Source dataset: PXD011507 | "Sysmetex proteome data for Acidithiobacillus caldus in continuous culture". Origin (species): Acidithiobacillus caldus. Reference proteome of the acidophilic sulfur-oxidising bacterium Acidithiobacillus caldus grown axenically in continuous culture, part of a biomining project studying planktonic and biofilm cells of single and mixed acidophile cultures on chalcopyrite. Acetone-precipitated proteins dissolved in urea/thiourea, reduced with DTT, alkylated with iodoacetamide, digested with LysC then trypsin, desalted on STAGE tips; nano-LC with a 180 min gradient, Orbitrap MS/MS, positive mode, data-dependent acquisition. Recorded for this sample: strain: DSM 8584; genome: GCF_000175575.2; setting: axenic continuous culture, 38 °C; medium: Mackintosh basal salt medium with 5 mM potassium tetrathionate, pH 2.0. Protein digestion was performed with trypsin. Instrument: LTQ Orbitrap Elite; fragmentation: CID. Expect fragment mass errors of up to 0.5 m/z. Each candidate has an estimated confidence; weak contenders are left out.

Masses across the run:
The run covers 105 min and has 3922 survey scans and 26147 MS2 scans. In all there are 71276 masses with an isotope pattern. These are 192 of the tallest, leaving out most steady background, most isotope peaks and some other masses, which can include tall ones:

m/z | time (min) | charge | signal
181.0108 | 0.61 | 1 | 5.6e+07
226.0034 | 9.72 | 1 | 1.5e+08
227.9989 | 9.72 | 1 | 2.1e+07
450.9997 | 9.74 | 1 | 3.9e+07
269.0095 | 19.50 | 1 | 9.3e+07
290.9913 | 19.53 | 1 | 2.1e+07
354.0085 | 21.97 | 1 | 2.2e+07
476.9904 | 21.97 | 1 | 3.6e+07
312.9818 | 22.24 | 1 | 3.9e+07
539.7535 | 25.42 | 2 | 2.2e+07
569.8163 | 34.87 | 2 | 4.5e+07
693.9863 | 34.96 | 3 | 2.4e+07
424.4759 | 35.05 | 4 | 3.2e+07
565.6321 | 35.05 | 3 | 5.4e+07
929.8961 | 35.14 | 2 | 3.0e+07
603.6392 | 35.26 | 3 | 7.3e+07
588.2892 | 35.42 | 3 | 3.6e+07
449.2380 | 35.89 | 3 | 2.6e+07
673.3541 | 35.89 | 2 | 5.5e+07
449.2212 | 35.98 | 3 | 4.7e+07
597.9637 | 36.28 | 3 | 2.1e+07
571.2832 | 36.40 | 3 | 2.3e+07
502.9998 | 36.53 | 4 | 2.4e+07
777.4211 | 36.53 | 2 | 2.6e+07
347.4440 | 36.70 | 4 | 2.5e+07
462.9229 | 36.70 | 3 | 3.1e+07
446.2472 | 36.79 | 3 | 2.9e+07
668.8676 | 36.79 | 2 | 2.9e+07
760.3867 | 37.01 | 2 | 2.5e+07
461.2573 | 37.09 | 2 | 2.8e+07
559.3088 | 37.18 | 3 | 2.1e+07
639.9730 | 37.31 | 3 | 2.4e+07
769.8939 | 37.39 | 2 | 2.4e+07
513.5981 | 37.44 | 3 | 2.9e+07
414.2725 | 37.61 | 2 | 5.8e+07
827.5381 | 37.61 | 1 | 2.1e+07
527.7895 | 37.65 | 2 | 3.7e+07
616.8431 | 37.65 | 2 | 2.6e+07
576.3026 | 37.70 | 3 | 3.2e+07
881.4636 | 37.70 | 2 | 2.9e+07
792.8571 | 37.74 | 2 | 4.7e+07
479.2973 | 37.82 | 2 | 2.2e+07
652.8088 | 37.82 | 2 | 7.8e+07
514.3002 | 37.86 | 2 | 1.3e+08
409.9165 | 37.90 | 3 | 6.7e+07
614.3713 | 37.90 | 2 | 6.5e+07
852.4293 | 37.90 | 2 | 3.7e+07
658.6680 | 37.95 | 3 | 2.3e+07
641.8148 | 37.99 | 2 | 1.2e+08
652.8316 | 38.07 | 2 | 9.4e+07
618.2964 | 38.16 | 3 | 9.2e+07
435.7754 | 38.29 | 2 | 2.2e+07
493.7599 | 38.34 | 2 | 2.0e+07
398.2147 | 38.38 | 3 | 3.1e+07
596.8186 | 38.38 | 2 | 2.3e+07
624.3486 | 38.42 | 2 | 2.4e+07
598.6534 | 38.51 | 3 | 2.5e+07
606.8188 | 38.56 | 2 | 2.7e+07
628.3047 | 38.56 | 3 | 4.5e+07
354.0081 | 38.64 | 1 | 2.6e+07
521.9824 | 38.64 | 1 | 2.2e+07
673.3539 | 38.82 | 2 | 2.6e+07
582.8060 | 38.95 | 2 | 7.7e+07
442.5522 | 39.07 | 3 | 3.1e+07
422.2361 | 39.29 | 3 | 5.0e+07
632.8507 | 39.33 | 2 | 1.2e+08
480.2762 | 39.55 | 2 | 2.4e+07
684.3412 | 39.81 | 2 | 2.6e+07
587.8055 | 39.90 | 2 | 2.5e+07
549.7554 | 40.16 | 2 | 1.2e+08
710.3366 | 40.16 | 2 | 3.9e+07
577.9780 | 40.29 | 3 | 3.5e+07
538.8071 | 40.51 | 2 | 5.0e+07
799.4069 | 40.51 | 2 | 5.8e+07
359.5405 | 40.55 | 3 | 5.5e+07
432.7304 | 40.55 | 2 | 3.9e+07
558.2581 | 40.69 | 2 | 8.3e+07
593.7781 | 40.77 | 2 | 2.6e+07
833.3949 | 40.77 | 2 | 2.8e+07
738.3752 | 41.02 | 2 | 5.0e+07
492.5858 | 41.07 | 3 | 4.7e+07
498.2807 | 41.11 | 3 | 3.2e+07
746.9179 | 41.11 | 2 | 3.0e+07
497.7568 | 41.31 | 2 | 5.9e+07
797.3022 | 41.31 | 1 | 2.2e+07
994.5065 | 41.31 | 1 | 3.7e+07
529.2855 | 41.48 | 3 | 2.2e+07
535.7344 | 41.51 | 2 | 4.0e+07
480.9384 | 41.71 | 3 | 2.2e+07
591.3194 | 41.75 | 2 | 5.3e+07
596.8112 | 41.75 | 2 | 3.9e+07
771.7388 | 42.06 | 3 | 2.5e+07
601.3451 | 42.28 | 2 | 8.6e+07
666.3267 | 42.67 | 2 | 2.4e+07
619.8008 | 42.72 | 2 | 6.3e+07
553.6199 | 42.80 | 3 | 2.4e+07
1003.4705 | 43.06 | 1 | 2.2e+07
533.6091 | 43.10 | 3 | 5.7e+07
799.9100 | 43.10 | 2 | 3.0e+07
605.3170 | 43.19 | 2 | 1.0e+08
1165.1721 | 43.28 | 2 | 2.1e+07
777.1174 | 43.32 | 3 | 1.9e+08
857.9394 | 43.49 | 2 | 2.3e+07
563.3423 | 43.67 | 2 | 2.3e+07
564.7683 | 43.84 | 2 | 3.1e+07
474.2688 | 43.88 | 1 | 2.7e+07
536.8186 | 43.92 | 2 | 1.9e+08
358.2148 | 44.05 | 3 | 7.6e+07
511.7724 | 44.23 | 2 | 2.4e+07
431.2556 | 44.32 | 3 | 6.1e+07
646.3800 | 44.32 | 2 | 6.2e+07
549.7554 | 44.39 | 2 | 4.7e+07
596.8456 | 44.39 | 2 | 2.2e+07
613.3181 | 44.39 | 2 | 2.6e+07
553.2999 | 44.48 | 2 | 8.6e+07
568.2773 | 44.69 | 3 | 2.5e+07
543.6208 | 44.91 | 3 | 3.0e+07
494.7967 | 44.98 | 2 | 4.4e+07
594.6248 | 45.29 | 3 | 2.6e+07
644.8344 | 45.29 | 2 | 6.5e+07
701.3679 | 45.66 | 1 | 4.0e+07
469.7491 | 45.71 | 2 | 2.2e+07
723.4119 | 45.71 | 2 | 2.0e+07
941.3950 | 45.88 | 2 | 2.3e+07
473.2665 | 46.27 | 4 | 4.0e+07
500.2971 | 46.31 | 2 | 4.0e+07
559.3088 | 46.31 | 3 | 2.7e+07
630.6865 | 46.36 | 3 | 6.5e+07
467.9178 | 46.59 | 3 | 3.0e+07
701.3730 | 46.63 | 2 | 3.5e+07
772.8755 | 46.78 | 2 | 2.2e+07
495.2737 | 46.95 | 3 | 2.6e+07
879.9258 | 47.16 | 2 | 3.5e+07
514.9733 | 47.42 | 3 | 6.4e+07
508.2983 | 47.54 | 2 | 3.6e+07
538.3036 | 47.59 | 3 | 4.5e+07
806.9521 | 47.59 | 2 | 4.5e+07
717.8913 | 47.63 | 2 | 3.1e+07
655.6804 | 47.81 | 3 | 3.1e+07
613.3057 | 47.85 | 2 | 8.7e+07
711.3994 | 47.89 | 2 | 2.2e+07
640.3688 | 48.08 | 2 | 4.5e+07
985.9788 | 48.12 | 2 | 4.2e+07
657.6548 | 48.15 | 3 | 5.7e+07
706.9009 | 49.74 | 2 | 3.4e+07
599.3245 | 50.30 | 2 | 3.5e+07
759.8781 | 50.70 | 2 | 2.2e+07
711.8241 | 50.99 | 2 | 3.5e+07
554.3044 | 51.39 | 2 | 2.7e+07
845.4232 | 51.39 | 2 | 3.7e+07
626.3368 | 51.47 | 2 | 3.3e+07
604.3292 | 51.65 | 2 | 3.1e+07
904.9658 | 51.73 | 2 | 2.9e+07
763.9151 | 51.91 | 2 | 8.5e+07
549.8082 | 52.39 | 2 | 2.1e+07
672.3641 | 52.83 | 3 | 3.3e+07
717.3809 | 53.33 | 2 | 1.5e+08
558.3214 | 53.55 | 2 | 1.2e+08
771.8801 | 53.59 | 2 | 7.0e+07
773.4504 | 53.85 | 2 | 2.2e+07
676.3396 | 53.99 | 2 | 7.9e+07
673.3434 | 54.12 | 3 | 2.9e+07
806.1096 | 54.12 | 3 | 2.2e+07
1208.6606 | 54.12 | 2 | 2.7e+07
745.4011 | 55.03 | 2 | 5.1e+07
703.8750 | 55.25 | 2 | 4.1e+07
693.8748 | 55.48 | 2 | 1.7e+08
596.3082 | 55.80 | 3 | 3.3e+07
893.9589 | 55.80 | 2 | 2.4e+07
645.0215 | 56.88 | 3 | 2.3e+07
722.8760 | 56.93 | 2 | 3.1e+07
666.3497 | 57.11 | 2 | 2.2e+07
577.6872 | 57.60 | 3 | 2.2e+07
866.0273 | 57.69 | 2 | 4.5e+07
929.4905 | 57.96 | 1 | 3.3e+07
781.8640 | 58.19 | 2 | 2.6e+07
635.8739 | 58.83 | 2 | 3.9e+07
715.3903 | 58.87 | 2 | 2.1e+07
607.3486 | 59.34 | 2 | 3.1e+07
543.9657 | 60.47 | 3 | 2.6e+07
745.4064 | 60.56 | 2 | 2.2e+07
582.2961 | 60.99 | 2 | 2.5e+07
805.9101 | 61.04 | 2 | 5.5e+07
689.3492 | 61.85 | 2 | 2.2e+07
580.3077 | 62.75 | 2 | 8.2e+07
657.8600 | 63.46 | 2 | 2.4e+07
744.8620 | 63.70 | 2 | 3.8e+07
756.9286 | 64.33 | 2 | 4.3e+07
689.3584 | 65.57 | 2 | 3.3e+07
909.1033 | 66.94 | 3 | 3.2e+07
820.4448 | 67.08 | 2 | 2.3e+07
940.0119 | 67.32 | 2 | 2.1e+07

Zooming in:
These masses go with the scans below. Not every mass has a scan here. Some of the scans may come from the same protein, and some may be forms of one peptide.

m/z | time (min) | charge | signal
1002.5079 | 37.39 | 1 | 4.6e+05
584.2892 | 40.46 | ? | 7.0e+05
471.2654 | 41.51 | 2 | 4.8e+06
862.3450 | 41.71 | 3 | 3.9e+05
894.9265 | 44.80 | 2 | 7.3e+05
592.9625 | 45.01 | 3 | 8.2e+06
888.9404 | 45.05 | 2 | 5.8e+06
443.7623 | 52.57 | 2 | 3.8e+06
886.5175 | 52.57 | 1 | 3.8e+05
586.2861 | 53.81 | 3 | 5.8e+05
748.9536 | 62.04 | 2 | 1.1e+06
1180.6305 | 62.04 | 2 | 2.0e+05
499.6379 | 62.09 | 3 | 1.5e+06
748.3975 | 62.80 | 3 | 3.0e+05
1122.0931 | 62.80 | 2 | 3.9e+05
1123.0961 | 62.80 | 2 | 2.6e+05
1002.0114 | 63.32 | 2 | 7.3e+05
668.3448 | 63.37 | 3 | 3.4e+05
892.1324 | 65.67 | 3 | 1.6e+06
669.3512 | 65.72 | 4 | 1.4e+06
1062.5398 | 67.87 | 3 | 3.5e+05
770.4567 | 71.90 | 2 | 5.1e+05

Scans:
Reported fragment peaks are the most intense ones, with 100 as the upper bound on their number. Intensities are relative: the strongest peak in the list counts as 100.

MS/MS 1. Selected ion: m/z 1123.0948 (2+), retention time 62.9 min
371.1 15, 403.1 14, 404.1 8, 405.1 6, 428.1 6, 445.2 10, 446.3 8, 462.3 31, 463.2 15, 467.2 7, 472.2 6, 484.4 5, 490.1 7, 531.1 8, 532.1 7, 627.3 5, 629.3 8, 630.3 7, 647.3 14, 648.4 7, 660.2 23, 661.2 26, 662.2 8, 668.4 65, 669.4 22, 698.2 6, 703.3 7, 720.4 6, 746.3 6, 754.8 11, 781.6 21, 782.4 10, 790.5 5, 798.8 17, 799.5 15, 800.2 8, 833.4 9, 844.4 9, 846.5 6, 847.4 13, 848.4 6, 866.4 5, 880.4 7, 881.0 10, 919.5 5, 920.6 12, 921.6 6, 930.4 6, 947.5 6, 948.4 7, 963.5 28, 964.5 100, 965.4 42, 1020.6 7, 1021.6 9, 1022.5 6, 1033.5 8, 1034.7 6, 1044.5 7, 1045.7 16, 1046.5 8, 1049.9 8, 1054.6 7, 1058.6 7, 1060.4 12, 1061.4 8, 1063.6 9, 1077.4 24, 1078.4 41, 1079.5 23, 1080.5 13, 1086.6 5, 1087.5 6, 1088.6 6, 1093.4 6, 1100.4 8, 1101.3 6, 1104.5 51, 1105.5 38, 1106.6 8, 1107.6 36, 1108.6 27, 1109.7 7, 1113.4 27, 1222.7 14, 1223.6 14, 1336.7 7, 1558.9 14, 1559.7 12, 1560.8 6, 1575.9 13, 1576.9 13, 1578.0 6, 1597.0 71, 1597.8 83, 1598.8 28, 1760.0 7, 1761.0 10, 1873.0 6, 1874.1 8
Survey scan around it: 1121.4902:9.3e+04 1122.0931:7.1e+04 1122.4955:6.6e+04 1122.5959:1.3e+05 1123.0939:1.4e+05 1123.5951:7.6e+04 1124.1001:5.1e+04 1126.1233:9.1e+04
Assignments:
m/z 472.2: y4
m/z 668.4: y6 +PV
m/z 781.6: y7 +L
m/z 1107.6: y10 +PTQ
m/z 1222.7: y11 +D
m/z 1336.7: y12 +N
m/z 1597.0: y14 +PY
m/z 798.8: y14++
m/z 1760.0: y15 +Y
m/z 880.4: y15++
m/z 484.4: b4
m/z 647.3: b5 +Y
m/z 1021.6: b8 +PYN
m/z 1575.9: b13
m/z 467.2: b4-NH3
m/z 629.3: b5-H2O
m/z 371.1: b3 or y3
m/z 1113.4: prec-H2O++
m/z 648.4: b5 iso1
m/z 669.4: y6 iso1
m/z 782.4: y7 iso1
m/z 1022.5: b8 iso1
m/z 1108.6: y10 iso1
m/z 1223.6: y11 iso1
m/z 1576.9: b13 iso1
m/z 1597.8: y14 iso1
Peptide: QLELYPYNDPTQLPVTPVR via the M+2 peak, probability 0.70; alternatively QLELYPYN[+0.9840]DPTQLPVTPVR via the M+1 peak, probability 0.25
The extra dalton could be deamidation or an isotope peak.
From: Alpha-glucan phosphorylase (BAE27_13410, A0A1E7YJX5)

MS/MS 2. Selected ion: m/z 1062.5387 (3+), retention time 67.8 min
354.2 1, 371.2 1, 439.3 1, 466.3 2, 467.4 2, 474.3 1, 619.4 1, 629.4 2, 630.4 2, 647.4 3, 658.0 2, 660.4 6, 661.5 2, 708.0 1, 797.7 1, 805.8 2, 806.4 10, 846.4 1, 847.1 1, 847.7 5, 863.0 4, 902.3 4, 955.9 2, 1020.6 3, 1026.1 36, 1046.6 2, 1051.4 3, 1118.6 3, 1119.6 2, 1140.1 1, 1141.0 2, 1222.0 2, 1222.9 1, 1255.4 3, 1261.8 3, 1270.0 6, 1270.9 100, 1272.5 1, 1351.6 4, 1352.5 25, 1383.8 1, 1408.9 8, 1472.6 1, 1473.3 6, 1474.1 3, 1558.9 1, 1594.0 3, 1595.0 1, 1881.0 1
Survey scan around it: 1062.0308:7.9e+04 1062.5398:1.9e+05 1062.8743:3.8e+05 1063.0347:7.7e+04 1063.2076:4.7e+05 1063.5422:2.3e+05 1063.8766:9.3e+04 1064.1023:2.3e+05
Assignments:
m/z 660.4: y5
m/z 805.8: y14++
m/z 1222.0: y21++
m/z 1270.0: y22++ +P
m/z 1351.6: y23++ +Y
m/z 371.2: b3 +QLE
m/z 647.4: b5 +LY
m/z 466.3: b4-H2O
m/z 629.4: b5-H2O
m/z 1118.6: b9-H2O
m/z 661.5: y5 iso1
m/z 1119.6: b9-H2O iso1
Peptide: QLELYPYNDPTQLPVTPVRDADGEWLR, probability 0.90
From: Alpha-glucan phosphorylase (BAE27_13410, A0A1E7YJX5)

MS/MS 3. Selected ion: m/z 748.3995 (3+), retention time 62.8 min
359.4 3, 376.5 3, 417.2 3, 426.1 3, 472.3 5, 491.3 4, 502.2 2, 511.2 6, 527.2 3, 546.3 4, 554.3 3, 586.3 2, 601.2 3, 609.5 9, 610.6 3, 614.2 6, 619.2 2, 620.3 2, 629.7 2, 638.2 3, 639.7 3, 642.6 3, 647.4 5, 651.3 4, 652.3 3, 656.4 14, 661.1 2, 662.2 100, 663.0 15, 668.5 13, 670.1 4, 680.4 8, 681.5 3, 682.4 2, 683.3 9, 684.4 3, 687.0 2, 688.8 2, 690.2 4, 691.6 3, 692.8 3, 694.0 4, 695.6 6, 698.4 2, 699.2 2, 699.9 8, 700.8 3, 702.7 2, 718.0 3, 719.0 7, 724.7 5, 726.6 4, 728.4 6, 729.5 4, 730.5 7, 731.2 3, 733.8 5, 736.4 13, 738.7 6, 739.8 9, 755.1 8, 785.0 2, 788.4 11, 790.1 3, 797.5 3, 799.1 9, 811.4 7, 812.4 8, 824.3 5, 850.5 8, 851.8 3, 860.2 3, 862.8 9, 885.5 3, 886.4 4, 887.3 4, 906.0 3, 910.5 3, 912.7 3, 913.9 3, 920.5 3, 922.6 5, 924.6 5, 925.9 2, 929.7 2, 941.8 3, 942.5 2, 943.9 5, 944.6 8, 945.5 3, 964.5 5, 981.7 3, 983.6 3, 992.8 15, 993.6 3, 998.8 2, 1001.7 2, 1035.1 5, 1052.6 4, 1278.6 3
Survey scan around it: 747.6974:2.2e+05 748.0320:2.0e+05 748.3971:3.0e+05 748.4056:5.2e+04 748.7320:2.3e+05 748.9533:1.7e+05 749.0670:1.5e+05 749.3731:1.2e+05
Assignments:
m/z 472.3: y4
m/z 668.5: y6 +PV
m/z 799.1: y14++
m/z 647.4: b5
m/z 788.4: b13++
Peptide: QLELYPYNDPTQLPVTPVR, probability 0.90
From: Alpha-glucan phosphorylase (BAE27_13410, A0A1E7YJX5)

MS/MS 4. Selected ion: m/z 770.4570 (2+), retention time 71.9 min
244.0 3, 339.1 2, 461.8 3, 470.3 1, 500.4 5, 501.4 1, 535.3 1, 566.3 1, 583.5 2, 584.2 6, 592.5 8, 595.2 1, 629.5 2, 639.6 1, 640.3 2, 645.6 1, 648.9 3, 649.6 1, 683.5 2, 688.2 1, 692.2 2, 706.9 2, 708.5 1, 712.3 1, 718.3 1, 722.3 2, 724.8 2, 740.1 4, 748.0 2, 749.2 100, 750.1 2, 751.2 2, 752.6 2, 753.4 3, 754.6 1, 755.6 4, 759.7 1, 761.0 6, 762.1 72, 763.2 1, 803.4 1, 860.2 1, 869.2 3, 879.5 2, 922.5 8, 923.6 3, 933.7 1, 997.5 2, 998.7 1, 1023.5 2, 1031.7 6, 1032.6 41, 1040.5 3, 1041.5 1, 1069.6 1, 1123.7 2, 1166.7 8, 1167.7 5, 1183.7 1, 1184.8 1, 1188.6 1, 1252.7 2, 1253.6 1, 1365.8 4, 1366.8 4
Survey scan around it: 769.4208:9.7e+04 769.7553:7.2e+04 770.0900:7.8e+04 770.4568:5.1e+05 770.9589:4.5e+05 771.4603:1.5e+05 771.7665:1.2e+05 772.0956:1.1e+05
Assignments:
m/z 500.4: y4
m/z 592.5: y10++
m/z 648.9: y11++ +L
m/z 244.0: b2 +[+43.0058]-LS
m/z 755.6: b7
m/z 1040.5: b9 +RE
m/z 1252.7: b11 +VI
m/z 922.5: y8-NH3
m/z 1166.7: y10-NH3
m/z 501.4: y4 iso1
m/z 923.6: y8-NH3 iso1
m/z 1041.5: b9 iso1
m/z 1167.7: y10-NH3 iso1
m/z 1253.6: b11 iso1
Peptide: [+43.0058]-LSLPFPGREVILR, probability 0.85
From: Alpha-glucan phosphorylase (BAE27_13410, A0A1E7YJX5)

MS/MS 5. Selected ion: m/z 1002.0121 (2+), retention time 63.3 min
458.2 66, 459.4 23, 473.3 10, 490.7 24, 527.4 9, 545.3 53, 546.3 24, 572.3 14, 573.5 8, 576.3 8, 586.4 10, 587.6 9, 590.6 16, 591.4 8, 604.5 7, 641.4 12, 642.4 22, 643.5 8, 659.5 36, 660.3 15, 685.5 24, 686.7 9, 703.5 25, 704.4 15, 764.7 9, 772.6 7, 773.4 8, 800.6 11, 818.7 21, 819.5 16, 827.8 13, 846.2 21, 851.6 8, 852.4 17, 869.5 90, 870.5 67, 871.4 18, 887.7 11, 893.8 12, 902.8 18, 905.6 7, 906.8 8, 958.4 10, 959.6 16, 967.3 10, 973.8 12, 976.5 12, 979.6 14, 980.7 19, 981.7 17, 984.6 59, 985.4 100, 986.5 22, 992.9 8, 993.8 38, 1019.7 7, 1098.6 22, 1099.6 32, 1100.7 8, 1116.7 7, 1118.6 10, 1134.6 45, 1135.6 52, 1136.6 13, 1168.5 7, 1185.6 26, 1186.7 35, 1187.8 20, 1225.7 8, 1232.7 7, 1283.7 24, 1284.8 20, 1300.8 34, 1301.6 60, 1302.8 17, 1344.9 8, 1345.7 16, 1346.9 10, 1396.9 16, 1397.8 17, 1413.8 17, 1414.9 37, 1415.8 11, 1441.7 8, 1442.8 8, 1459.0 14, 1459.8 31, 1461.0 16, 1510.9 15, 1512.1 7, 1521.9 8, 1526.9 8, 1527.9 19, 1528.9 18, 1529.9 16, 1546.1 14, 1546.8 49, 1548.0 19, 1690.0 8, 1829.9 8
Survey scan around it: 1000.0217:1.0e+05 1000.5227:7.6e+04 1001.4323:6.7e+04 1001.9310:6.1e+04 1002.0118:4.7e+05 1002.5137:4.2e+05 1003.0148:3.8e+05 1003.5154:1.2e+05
Assignments:
m/z 458.2: y4
m/z 545.3: y5 +S
m/z 659.5: y6 +N
m/z 772.6: y7 +L
m/z 869.5: y8 +P
m/z 984.6: y9 +D
m/z 1098.6: y10 +N
m/z 1185.6: y11 +S
m/z 1300.8: y12 +D
m/z 1413.8: y13 +L
m/z 1526.9: y14 +L
m/z 1690.0: y15 +Y
m/z 703.5: b6
m/z 905.6: b8 +DS
m/z 1019.7: b9 +N
m/z 1134.6: b10 +D
m/z 1344.9: b12 +PL
m/z 641.4: y6-H2O
m/z 642.4: y6-NH3
m/z 852.4: y8-NH3
m/z 1168.5: y11-NH3
m/z 572.3: b5-H2O
m/z 685.5: b6-H2O
m/z 1116.7: b10-H2O
m/z 1441.7: b13-NH3
m/z 992.9: prec-H2O++
m/z 546.3: y5 iso1
m/z 643.5: y6-NH3 iso1
m/z 660.3: y6 iso1
m/z 686.7: b6-H2O iso1
m/z 704.4: b6 iso1
m/z 1442.8: b13-NH3 iso1
Peptide: VTLYLLDSNDPLNSPADR, probability 0.99
From: Alpha-glucan phosphorylase (BAE27_13410, A0A1E7YJX5)

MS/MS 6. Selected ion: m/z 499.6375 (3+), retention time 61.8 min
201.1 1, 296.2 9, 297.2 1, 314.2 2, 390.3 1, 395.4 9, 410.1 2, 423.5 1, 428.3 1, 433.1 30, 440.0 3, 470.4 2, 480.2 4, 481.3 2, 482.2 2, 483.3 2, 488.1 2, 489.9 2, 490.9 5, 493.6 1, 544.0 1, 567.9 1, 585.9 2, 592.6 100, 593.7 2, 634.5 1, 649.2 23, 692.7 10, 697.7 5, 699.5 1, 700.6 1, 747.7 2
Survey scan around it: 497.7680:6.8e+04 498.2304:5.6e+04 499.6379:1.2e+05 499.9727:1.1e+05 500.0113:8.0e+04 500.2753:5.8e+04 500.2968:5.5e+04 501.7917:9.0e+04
Assignments:
m/z 470.4: y8++
m/z 592.6: y10++ +PF
m/z 395.4: y10+++
m/z 649.2: y11++ +L
m/z 433.1: y11+++
m/z 692.7: y12++ +S
m/z 482.2: y4-H2O
m/z 296.2: b3-H2O
Peptide: LSLPFPGREVILR, probability 0.90
From: Alpha-glucan phosphorylase (BAE27_13410, A0A1E7YJX5)

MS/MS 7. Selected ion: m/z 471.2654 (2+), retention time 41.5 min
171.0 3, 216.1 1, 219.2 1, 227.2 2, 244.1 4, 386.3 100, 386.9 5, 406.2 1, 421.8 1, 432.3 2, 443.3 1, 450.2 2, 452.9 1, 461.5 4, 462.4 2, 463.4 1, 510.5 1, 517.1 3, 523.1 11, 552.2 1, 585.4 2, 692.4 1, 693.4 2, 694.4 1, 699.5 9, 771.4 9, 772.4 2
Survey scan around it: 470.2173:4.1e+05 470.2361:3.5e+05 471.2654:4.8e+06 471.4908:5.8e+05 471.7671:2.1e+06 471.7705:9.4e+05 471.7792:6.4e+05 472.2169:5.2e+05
Assignments:
m/z 771.4: y6
m/z 386.3: y6++
m/z 171.0: b2 +VA
m/z 772.4: y6 iso1
Peptide: VAPELWAR, probability 0.55
From: Alpha-glucan phosphorylase (BAE27_13410, A0A1E7YJX5), if the peptide is right

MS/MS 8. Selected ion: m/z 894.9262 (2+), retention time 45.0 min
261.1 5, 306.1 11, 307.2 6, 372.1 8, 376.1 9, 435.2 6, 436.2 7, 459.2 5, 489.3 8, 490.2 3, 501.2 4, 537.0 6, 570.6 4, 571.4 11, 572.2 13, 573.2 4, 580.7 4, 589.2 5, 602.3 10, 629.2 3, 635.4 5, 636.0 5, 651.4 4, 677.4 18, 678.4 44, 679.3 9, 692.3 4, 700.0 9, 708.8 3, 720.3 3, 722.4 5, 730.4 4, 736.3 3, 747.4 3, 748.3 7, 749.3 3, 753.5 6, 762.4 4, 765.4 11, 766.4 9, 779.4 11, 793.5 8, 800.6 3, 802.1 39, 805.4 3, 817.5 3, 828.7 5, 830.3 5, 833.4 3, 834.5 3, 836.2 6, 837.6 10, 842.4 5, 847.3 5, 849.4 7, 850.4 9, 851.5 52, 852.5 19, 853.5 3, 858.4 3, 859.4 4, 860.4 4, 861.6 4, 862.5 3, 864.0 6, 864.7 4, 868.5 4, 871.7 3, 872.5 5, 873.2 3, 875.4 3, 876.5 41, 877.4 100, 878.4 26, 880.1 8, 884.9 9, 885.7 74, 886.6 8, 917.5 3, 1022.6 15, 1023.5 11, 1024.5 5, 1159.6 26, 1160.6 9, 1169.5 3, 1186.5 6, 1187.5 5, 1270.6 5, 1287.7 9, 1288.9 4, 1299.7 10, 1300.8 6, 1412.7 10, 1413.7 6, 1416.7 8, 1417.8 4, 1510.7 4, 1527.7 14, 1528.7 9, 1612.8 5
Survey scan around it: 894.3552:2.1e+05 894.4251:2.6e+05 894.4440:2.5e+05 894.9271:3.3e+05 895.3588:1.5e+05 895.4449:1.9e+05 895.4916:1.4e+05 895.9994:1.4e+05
Assignments:
m/z 261.1: y3 +GGK
m/z 376.1: y4 +D
m/z 489.3: y5 +I
m/z 602.3: y6 +L
m/z 765.4: y7 +Y
m/z 1022.6: y9 +EQ
m/z 1159.6: y10 +H
m/z 1287.7: y11 +Q
m/z 1416.7: y12 +E
m/z 802.1: y13++ +W
m/z 837.6: y14++ +A
m/z 372.1: b3 +NAW
m/z 501.2: b4 +E
m/z 629.2: b5 +Q
m/z 766.4: b6 +H
m/z 1023.5: b8 +EQ
m/z 1186.5: b9 +Y
m/z 1299.7: b10 +L
m/z 1412.7: b11 +I
m/z 1527.7: b12 +D
m/z 747.4: y7-H2O
m/z 875.4: y8-H2O
m/z 876.5: y8-NH3
m/z 571.4: y10-H2O++
m/z 1270.6: y11-NH3
m/z 700.0: y12-H2O++
m/z 877.4: b7-H2O
m/z 1169.5: b9-NH3
m/z 1510.7: b12-NH3
m/z 885.7: prec-H2O++
m/z 490.2: y5 iso1
m/z 1024.5: b8 iso1
m/z 1160.6: y10 iso1
m/z 1187.5: b9 iso1
m/z 1288.9: y11 iso1
m/z 1300.8: b10 iso1
m/z 1413.7: b11 iso1
m/z 1417.8: y12 iso1
m/z 1528.7: b12 iso1
Peptide: NAWEQHEQYLIDGGK via the M+1 peak, probability 0.99
From: VacJ family lipoprotein (BAE27_09415, A0A1E7YM75)

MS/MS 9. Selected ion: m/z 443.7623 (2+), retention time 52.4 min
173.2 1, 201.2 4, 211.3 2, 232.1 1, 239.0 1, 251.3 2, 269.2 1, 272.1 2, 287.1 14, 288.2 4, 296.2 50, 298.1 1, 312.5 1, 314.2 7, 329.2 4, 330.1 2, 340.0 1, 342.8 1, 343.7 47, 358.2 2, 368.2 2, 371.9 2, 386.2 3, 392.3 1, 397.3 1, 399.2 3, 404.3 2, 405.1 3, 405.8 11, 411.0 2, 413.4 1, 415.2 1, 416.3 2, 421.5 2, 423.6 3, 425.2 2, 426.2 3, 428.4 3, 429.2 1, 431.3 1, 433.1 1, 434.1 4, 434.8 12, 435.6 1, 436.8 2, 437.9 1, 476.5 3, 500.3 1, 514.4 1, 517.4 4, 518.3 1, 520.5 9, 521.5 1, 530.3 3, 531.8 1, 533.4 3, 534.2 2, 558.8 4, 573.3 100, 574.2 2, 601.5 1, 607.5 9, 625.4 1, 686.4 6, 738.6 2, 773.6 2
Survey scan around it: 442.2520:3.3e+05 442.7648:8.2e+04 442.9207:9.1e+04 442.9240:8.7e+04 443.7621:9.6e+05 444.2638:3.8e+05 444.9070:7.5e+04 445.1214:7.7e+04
Assignments:
m/z 329.2: y3 +PGR
m/z 573.3: y5 +PF
m/z 287.1: y5++
m/z 686.4: y6 +L
m/z 343.7: y6++
m/z 201.2: b2 +LS
m/z 314.2: b3 +L
m/z 296.2: b3-H2O
m/z 434.8: prec-H2O++
m/z 574.2: y5 iso1
Peptide: LSLPFPGR, probability 0.99
From: Alpha-glucan phosphorylase (BAE27_13410, A0A1E7YJX5)

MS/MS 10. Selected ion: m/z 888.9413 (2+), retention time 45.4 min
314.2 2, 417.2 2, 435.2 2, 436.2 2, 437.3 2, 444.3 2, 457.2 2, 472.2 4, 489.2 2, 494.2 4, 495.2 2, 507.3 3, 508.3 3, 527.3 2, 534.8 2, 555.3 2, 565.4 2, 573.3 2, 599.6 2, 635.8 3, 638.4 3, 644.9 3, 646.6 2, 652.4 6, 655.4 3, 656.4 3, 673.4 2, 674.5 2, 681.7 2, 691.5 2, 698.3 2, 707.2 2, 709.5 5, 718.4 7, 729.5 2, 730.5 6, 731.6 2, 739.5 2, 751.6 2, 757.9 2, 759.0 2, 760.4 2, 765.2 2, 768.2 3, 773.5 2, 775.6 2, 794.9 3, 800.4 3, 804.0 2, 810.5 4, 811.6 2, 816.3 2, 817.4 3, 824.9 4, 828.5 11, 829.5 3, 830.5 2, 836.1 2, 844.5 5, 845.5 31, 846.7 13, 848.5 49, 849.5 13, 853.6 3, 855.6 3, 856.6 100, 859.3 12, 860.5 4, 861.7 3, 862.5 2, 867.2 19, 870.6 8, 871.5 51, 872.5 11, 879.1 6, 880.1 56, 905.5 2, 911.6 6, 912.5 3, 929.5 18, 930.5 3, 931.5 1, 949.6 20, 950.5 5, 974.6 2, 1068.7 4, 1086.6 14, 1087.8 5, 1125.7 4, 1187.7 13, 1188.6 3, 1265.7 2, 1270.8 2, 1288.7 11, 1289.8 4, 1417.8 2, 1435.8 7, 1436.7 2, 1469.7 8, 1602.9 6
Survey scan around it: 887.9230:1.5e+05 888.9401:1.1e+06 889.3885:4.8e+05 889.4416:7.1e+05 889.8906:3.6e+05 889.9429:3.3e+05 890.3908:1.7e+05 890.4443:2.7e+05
Assignments:
m/z 494.2: y4
m/z 565.4: y5 +A
m/z 652.4: y6 +S
m/z 848.5: y8 +PV
m/z 949.6: y9 +T
m/z 1086.6: y10 +H
m/z 1187.7: y11 +T
m/z 1288.7: y12 +T
m/z 644.9: y12++
m/z 1435.8: y13 +F
m/z 853.6: y16++ +GNV
m/z 489.2: b5
m/z 691.5: b7 +TT
m/z 828.5: b8 +H
m/z 929.5: b9 +T
m/z 1125.7: b11 +PV
m/z 1602.9: b16
m/z 1068.7: y10-H2O
m/z 573.3: b6-NH3
m/z 810.5: b8-H2O
m/z 911.6: b9-H2O
m/z 1469.7: b15-H2O
m/z 880.1: prec-H2O++
m/z 495.2: y4 iso1
m/z 811.6: b8-H2O iso1
m/z 829.5: b8 iso1
m/z 849.5: y8 iso1
m/z 930.5: b9 iso1
m/z 950.5: y9 iso1
m/z 1087.8: y10 iso1
m/z 1188.6: y11 iso1
m/z 1289.8: y12 iso1
m/z 1436.7: y13 iso1
Peptide: AGNVFTTHTPVSAGFDR, probability 0.99
From: Alpha-glucan phosphorylase (BAE27_13410, A0A1E7YJX5)

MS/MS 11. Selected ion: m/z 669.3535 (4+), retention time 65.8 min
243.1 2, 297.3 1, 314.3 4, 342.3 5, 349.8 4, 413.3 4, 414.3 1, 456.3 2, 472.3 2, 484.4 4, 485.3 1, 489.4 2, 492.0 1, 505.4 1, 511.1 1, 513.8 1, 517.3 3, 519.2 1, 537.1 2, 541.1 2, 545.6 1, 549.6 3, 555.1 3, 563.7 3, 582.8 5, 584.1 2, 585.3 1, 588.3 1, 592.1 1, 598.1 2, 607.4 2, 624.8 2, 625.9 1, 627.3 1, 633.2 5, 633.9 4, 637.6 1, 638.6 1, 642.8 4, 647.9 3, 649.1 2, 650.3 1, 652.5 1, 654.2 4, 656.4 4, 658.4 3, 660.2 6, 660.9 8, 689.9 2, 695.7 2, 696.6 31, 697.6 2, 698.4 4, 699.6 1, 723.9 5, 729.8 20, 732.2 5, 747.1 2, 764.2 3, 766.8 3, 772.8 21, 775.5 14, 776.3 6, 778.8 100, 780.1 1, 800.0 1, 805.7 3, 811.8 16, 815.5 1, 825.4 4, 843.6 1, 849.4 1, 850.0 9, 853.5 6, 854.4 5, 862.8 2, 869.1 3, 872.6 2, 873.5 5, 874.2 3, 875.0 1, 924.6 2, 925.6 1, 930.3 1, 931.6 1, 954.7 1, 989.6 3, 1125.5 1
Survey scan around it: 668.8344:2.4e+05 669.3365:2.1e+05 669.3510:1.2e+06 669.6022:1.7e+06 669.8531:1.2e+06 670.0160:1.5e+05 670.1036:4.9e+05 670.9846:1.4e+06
Assignments:
m/z 698.4: y6
m/z 696.6: y12++
m/z 732.2: y13++ +A
m/z 775.5: y14++ +S
m/z 873.5: y16++ +PV
m/z 729.8: y20+++
m/z 778.8: y21+++ +F
m/z 811.8: y22+++ +V
m/z 772.8: b22+++ or y21-H2O+++
Peptide: AGNVFTTHTPVSAGFDRFAPELLAR, probability 0.99
From: Alpha-glucan phosphorylase (BAE27_13410, A0A1E7YJX5)

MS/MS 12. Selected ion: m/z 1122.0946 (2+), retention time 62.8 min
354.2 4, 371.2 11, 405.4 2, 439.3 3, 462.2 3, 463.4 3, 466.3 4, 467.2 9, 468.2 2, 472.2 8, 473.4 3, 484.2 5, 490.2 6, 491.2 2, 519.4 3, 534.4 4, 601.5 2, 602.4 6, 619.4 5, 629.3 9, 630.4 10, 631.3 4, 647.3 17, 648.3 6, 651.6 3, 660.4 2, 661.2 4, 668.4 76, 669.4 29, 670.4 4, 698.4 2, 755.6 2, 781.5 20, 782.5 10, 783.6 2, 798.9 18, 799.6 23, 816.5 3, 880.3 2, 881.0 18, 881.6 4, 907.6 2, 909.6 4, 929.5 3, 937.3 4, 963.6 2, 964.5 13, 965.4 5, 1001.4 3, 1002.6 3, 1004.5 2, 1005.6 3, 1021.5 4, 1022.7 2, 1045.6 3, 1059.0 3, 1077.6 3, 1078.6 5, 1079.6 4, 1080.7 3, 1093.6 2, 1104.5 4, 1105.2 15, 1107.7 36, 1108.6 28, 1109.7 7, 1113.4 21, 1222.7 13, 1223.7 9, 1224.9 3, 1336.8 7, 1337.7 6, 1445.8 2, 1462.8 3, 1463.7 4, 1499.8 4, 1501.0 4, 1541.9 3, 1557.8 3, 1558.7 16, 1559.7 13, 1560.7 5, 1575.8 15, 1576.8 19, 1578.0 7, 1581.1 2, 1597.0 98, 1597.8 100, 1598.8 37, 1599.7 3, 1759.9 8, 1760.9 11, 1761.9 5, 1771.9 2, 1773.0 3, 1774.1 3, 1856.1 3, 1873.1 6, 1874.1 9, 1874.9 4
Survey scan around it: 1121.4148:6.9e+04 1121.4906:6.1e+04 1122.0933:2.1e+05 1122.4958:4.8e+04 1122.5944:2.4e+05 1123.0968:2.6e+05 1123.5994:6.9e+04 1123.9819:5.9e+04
Same neutral mass as scan 3, in a different charge state and at about the same time. Shared peaks include scan 3's b5, y4, y6 and y14++.
Assignments:
m/z 472.2: y4
m/z 668.4: y6 +PV
m/z 781.5: y7 +L
m/z 909.6: y8 +Q
m/z 1107.7: y10 +PT
m/z 1222.7: y11 +D
m/z 1336.8: y12 +N
m/z 1499.8: y13 +Y
m/z 1597.0: y14 +P
m/z 798.9: y14++
m/z 1759.9: y15 +Y
m/z 881.0: y15++
m/z 484.2: b4
m/z 647.3: b5 +Y
m/z 907.6: b7 +PY
m/z 1021.5: b8 +N
m/z 1462.8: b12
m/z 1575.8: b13 +L
m/z 1771.9: b15 +PV
m/z 466.3: b4-H2O
m/z 467.2: b4-NH3
m/z 629.3: b5-H2O
m/z 630.4: b5-NH3
m/z 1004.5: b8-NH3
m/z 1557.8: b13-H2O
m/z 1558.7: b13-NH3
m/z 619.4: a5
m/z 371.2: b3 or y3
m/z 1113.4: prec-H2O++
m/z 468.2: b4-NH3 iso1
m/z 473.4: y4 iso1
m/z 631.3: b5-NH3 iso1
m/z 648.3: b5 iso1
m/z 669.4: y6 iso1
m/z 782.5: y7 iso1
m/z 1022.7: b8 iso1
m/z 1108.6: y10 iso1
m/z 1223.7: y11 iso1
m/z 1337.7: y12 iso1
m/z 1501.0: y13 iso1
m/z 1559.7: b13-NH3 iso1
m/z 1576.8: b13 iso1
m/z 1597.8: y14 iso1
m/z 1773.0: b15 iso1
Peptide: QLELYPYNDPTQLPVTPVR, probability 0.99
From: Alpha-glucan phosphorylase (BAE27_13410, A0A1E7YJX5)

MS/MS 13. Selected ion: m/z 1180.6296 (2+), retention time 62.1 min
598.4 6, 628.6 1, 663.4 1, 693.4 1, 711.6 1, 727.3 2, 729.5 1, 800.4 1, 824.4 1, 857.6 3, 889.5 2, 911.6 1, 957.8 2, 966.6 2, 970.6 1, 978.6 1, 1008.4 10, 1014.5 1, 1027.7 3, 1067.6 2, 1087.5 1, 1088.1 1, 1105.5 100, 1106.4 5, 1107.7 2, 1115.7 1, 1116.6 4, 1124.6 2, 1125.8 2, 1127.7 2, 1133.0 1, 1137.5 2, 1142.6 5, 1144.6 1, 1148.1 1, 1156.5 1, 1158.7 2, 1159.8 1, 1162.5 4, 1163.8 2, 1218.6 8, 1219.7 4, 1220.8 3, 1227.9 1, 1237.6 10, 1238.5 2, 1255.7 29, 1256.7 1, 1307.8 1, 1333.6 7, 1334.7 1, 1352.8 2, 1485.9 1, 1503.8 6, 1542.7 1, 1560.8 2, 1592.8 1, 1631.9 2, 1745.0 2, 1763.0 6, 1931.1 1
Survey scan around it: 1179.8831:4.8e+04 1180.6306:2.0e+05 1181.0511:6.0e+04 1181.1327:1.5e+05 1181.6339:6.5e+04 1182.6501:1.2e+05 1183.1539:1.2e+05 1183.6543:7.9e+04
Assignments:
m/z 1008.4: y10
m/z 1105.5: y11 +P
m/z 1218.6: y12 +L
m/z 1333.6: y13 +D
m/z 1503.8: y15 +GL
m/z 1631.9: y16 +Q
m/z 857.6: b8
m/z 1027.7: b10 +GL
m/z 1142.6: b11 +D
m/z 1255.7: b12 +L
m/z 1352.8: b13 +P
m/z 1763.0: b17
m/z 1237.6: b12-H2O
m/z 1106.4: y11 iso1
m/z 1219.7: y12 iso1
m/z 1256.7: b12 iso1
Peptide: VTSSQLLQGLDLPPPSEPAAPSR, probability 0.99
From: VacJ family lipoprotein (BAE27_09415, A0A1E7YM75)

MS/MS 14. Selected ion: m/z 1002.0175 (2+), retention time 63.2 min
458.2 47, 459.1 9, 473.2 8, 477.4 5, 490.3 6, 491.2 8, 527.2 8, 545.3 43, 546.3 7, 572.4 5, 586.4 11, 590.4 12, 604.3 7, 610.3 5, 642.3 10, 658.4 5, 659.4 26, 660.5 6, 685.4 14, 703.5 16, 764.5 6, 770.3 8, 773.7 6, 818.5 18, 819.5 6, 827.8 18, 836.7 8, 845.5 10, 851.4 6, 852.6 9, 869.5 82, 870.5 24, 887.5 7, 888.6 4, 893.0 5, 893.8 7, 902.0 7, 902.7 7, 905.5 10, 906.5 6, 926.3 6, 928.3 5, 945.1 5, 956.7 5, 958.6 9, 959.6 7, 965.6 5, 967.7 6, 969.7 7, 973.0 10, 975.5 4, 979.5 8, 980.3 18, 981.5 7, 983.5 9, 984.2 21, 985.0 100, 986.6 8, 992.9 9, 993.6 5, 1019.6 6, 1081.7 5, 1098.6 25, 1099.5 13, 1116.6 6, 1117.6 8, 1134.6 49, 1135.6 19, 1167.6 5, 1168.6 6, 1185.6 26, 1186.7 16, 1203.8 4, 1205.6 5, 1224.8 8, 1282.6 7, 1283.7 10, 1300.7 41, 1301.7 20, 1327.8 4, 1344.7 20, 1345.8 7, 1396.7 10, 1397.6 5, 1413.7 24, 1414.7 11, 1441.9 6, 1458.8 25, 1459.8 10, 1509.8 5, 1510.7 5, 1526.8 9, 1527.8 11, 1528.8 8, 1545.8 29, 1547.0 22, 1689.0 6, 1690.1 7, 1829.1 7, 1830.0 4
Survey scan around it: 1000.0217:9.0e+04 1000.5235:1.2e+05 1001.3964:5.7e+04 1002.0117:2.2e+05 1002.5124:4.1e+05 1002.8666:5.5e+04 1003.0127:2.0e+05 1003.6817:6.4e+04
Same precursor as scan 5 and at about the same time. The peaks in common include that scan's y5, y6, y8, y10, y11, y12, y13 and y14.
Assignments:
m/z 458.2: y4
m/z 545.3: y5 +S
m/z 659.4: y6 +N
m/z 869.5: y8 +PL
m/z 1098.6: y10 +ND
m/z 1185.6: y11 +S
m/z 1300.7: y12 +D
m/z 1413.7: y13 +L
m/z 1526.8: y14 +L
m/z 845.5: y15++ +Y
m/z 902.0: y16++ +L
m/z 477.4: b4
m/z 590.4: b5 +L
m/z 703.5: b6 +L
m/z 818.5: b7 +D
m/z 905.5: b8 +S
m/z 1019.6: b9 +N
m/z 1134.6: b10 +D
m/z 1344.7: b12 +PL
m/z 1458.8: b13 +N
m/z 1545.8: b14 +S
m/z 642.3: y6-NH3
m/z 851.4: y8-H2O
m/z 852.6: y8-NH3
m/z 1167.6: y11-H2O
m/z 1168.6: y11-NH3
m/z 1282.6: y12-H2O
m/z 1283.7: y12-NH3
m/z 1396.7: y13-NH3
m/z 1509.8: y14-NH3
m/z 572.4: b5-H2O
m/z 685.4: b6-H2O
m/z 887.5: b8-H2O
m/z 1116.6: b10-H2O
m/z 1117.6: b10-NH3
m/z 1327.8: b12-NH3
m/z 1441.9: b13-NH3
m/z 1527.8: b14-H2O
m/z 992.9: prec-H2O++
m/z 459.1: y4 iso1
m/z 546.3: y5 iso1
m/z 660.5: y6 iso1
m/z 819.5: b7 iso1
m/z 870.5: y8 iso1
m/z 888.6: b8-H2O iso1
m/z 906.5: b8 iso1
m/z 1099.5: y10 iso1
m/z 1135.6: b10 iso1
m/z 1186.7: y11 iso1
m/z 1301.7: y12 iso1
m/z 1345.8: b12 iso1
m/z 1397.6: y13-NH3 iso1
m/z 1414.7: y13 iso1
m/z 1459.8: b13 iso1
m/z 1510.7: y14-NH3 iso1
m/z 1547.0: b14 iso1
Peptide: VTLYLLDSNDPLNSPADR, probability 0.90
From: Alpha-glucan phosphorylase (BAE27_13410, A0A1E7YJX5)

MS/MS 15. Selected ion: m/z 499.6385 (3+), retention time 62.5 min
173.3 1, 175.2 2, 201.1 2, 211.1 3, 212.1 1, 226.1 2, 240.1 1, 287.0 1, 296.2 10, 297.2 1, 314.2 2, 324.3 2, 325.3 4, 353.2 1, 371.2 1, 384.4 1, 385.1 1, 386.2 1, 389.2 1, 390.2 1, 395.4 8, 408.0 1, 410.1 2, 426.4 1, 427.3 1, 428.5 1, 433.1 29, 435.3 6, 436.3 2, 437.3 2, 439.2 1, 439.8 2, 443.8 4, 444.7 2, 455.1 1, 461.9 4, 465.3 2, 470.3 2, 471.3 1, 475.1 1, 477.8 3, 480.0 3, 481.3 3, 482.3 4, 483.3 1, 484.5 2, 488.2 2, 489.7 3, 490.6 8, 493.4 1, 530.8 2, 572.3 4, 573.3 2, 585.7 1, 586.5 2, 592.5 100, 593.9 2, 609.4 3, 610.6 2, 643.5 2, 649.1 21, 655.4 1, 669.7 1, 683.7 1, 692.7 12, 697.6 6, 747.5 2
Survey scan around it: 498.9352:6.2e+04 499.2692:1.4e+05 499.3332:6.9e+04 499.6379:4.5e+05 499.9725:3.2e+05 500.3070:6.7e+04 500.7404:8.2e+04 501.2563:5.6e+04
The same precursor as scan 6. The peaks in common include that scan's y10++, y10+++, y11++, y11+++ and y12++.
Assignments:
m/z 592.5: y10++
m/z 395.4: y10+++
m/z 649.1: y11++ +L
m/z 433.1: y11+++
m/z 692.7: y12++ +S
m/z 482.3: y4-H2O
m/z 296.2: b3-H2O
m/z 490.6: b9-H2O++
m/z 483.3: y4-H2O iso1
Peptide: LSLPFPGREVILR, probability 0.99
From: Alpha-glucan phosphorylase (BAE27_13410, A0A1E7YJX5)

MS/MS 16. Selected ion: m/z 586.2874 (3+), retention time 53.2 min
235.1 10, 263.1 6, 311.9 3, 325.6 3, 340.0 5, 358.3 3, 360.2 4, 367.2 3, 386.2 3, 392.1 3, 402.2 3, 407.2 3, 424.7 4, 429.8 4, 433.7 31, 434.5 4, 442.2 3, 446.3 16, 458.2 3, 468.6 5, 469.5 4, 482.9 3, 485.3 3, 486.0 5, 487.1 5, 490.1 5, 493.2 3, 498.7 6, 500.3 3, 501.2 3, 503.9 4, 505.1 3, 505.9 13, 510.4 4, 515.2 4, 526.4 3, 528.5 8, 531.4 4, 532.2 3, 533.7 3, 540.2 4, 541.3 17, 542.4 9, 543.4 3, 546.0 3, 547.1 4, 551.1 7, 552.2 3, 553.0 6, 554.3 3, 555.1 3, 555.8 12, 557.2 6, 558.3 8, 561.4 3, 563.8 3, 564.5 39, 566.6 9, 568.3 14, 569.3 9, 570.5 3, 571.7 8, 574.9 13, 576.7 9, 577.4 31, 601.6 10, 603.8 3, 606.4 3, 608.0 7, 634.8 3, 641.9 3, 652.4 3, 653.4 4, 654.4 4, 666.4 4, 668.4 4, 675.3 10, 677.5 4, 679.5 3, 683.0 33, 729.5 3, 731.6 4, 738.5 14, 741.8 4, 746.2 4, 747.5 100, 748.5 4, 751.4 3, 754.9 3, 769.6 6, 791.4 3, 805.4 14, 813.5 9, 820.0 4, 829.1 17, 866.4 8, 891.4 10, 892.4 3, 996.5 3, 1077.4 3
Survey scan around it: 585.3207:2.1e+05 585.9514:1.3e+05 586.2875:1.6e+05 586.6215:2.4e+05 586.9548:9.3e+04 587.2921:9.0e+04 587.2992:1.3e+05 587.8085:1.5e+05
Assignments:
m/z 891.4: y7
m/z 446.3: y7++
m/z 675.3: y11++
m/z 751.4: b6
m/z 866.4: b7 +D
m/z 433.7: b7++
m/z 892.4: y7 iso1
Peptide: HRNELTDPGWFEQK, probability 0.95
From: Alpha-glucan phosphorylase (BAE27_13410, A0A1E7YJX5)

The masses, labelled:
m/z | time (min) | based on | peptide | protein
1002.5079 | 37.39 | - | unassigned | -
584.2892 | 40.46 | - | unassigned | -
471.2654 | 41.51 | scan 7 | VAPELWAR (uncertain) | Alpha-glucan phosphorylase (A0A1E7YJX5), if the peptide is right
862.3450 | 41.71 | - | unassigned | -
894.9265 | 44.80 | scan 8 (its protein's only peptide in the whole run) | NAWEQHEQYLIDGGK via the M+1 peak | VacJ family lipoprotein (A0A1E7YM75) (rests on one peptide)
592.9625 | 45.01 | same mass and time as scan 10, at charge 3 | AGNVFTTHTPVSAGFDR | Alpha-glucan phosphorylase (A0A1E7YJX5)
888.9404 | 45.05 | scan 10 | AGNVFTTHTPVSAGFDR | Alpha-glucan phosphorylase (A0A1E7YJX5)
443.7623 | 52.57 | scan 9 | LSLPFPGR | Alpha-glucan phosphorylase (A0A1E7YJX5)
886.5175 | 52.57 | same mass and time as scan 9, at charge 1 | LSLPFPGR | Alpha-glucan phosphorylase (A0A1E7YJX5)
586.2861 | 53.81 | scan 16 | HRNELTDPGWFEQK | Alpha-glucan phosphorylase (A0A1E7YJX5)
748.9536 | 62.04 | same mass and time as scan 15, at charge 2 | LSLPFPGREVILR | Alpha-glucan phosphorylase (A0A1E7YJX5)
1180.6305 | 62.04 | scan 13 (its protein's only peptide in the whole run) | VTSSQLLQGLDLPPPSEPAAPSR | VacJ family lipoprotein (A0A1E7YM75) (rests on one peptide)
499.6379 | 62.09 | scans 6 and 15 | LSLPFPGREVILR | Alpha-glucan phosphorylase (A0A1E7YJX5)
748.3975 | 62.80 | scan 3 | QLELYPYNDPTQLPVTPVR | Alpha-glucan phosphorylase (A0A1E7YJX5)
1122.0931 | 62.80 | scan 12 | QLELYPYNDPTQLPVTPVR | Alpha-glucan phosphorylase (A0A1E7YJX5)
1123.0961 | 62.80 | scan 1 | QLELYPYNDPTQLPVTPVR via the M+2 peak (uncertain) | Alpha-glucan phosphorylase (A0A1E7YJX5)
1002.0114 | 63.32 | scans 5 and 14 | VTLYLLDSNDPLNSPADR | Alpha-glucan phosphorylase (A0A1E7YJX5)
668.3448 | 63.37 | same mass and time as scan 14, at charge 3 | VTLYLLDSNDPLNSPADR | Alpha-glucan phosphorylase (A0A1E7YJX5)
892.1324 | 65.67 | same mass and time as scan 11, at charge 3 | AGNVFTTHTPVSAGFDRFAPELLAR | Alpha-glucan phosphorylase (A0A1E7YJX5)
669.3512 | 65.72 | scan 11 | AGNVFTTHTPVSAGFDRFAPELLAR | Alpha-glucan phosphorylase (A0A1E7YJX5)
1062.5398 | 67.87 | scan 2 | QLELYPYNDPTQLPVTPVRDADGEWLR | Alpha-glucan phosphorylase (A0A1E7YJX5)
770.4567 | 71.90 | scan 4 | [+43.0058]-LSLPFPGREVILR | Alpha-glucan phosphorylase (A0A1E7YJX5)

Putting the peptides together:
- Scans 1, 2, 3, 4, 5, 6, 9, 10, 11, 12, 14, 15 and 16: 8 peptides of Alpha-glucan phosphorylase (BAE27_13410, A0A1E7YJX5). These scans cover residues 84-97, 166-205, 214-231 and 305-329 of its 841 residues. Scan 7 may belong here too.
- Scans 8 and 13: 2 peptides of VacJ family lipoprotein (BAE27_09415, A0A1E7YM75). These scans cover residues 218-255 of its 261 residues.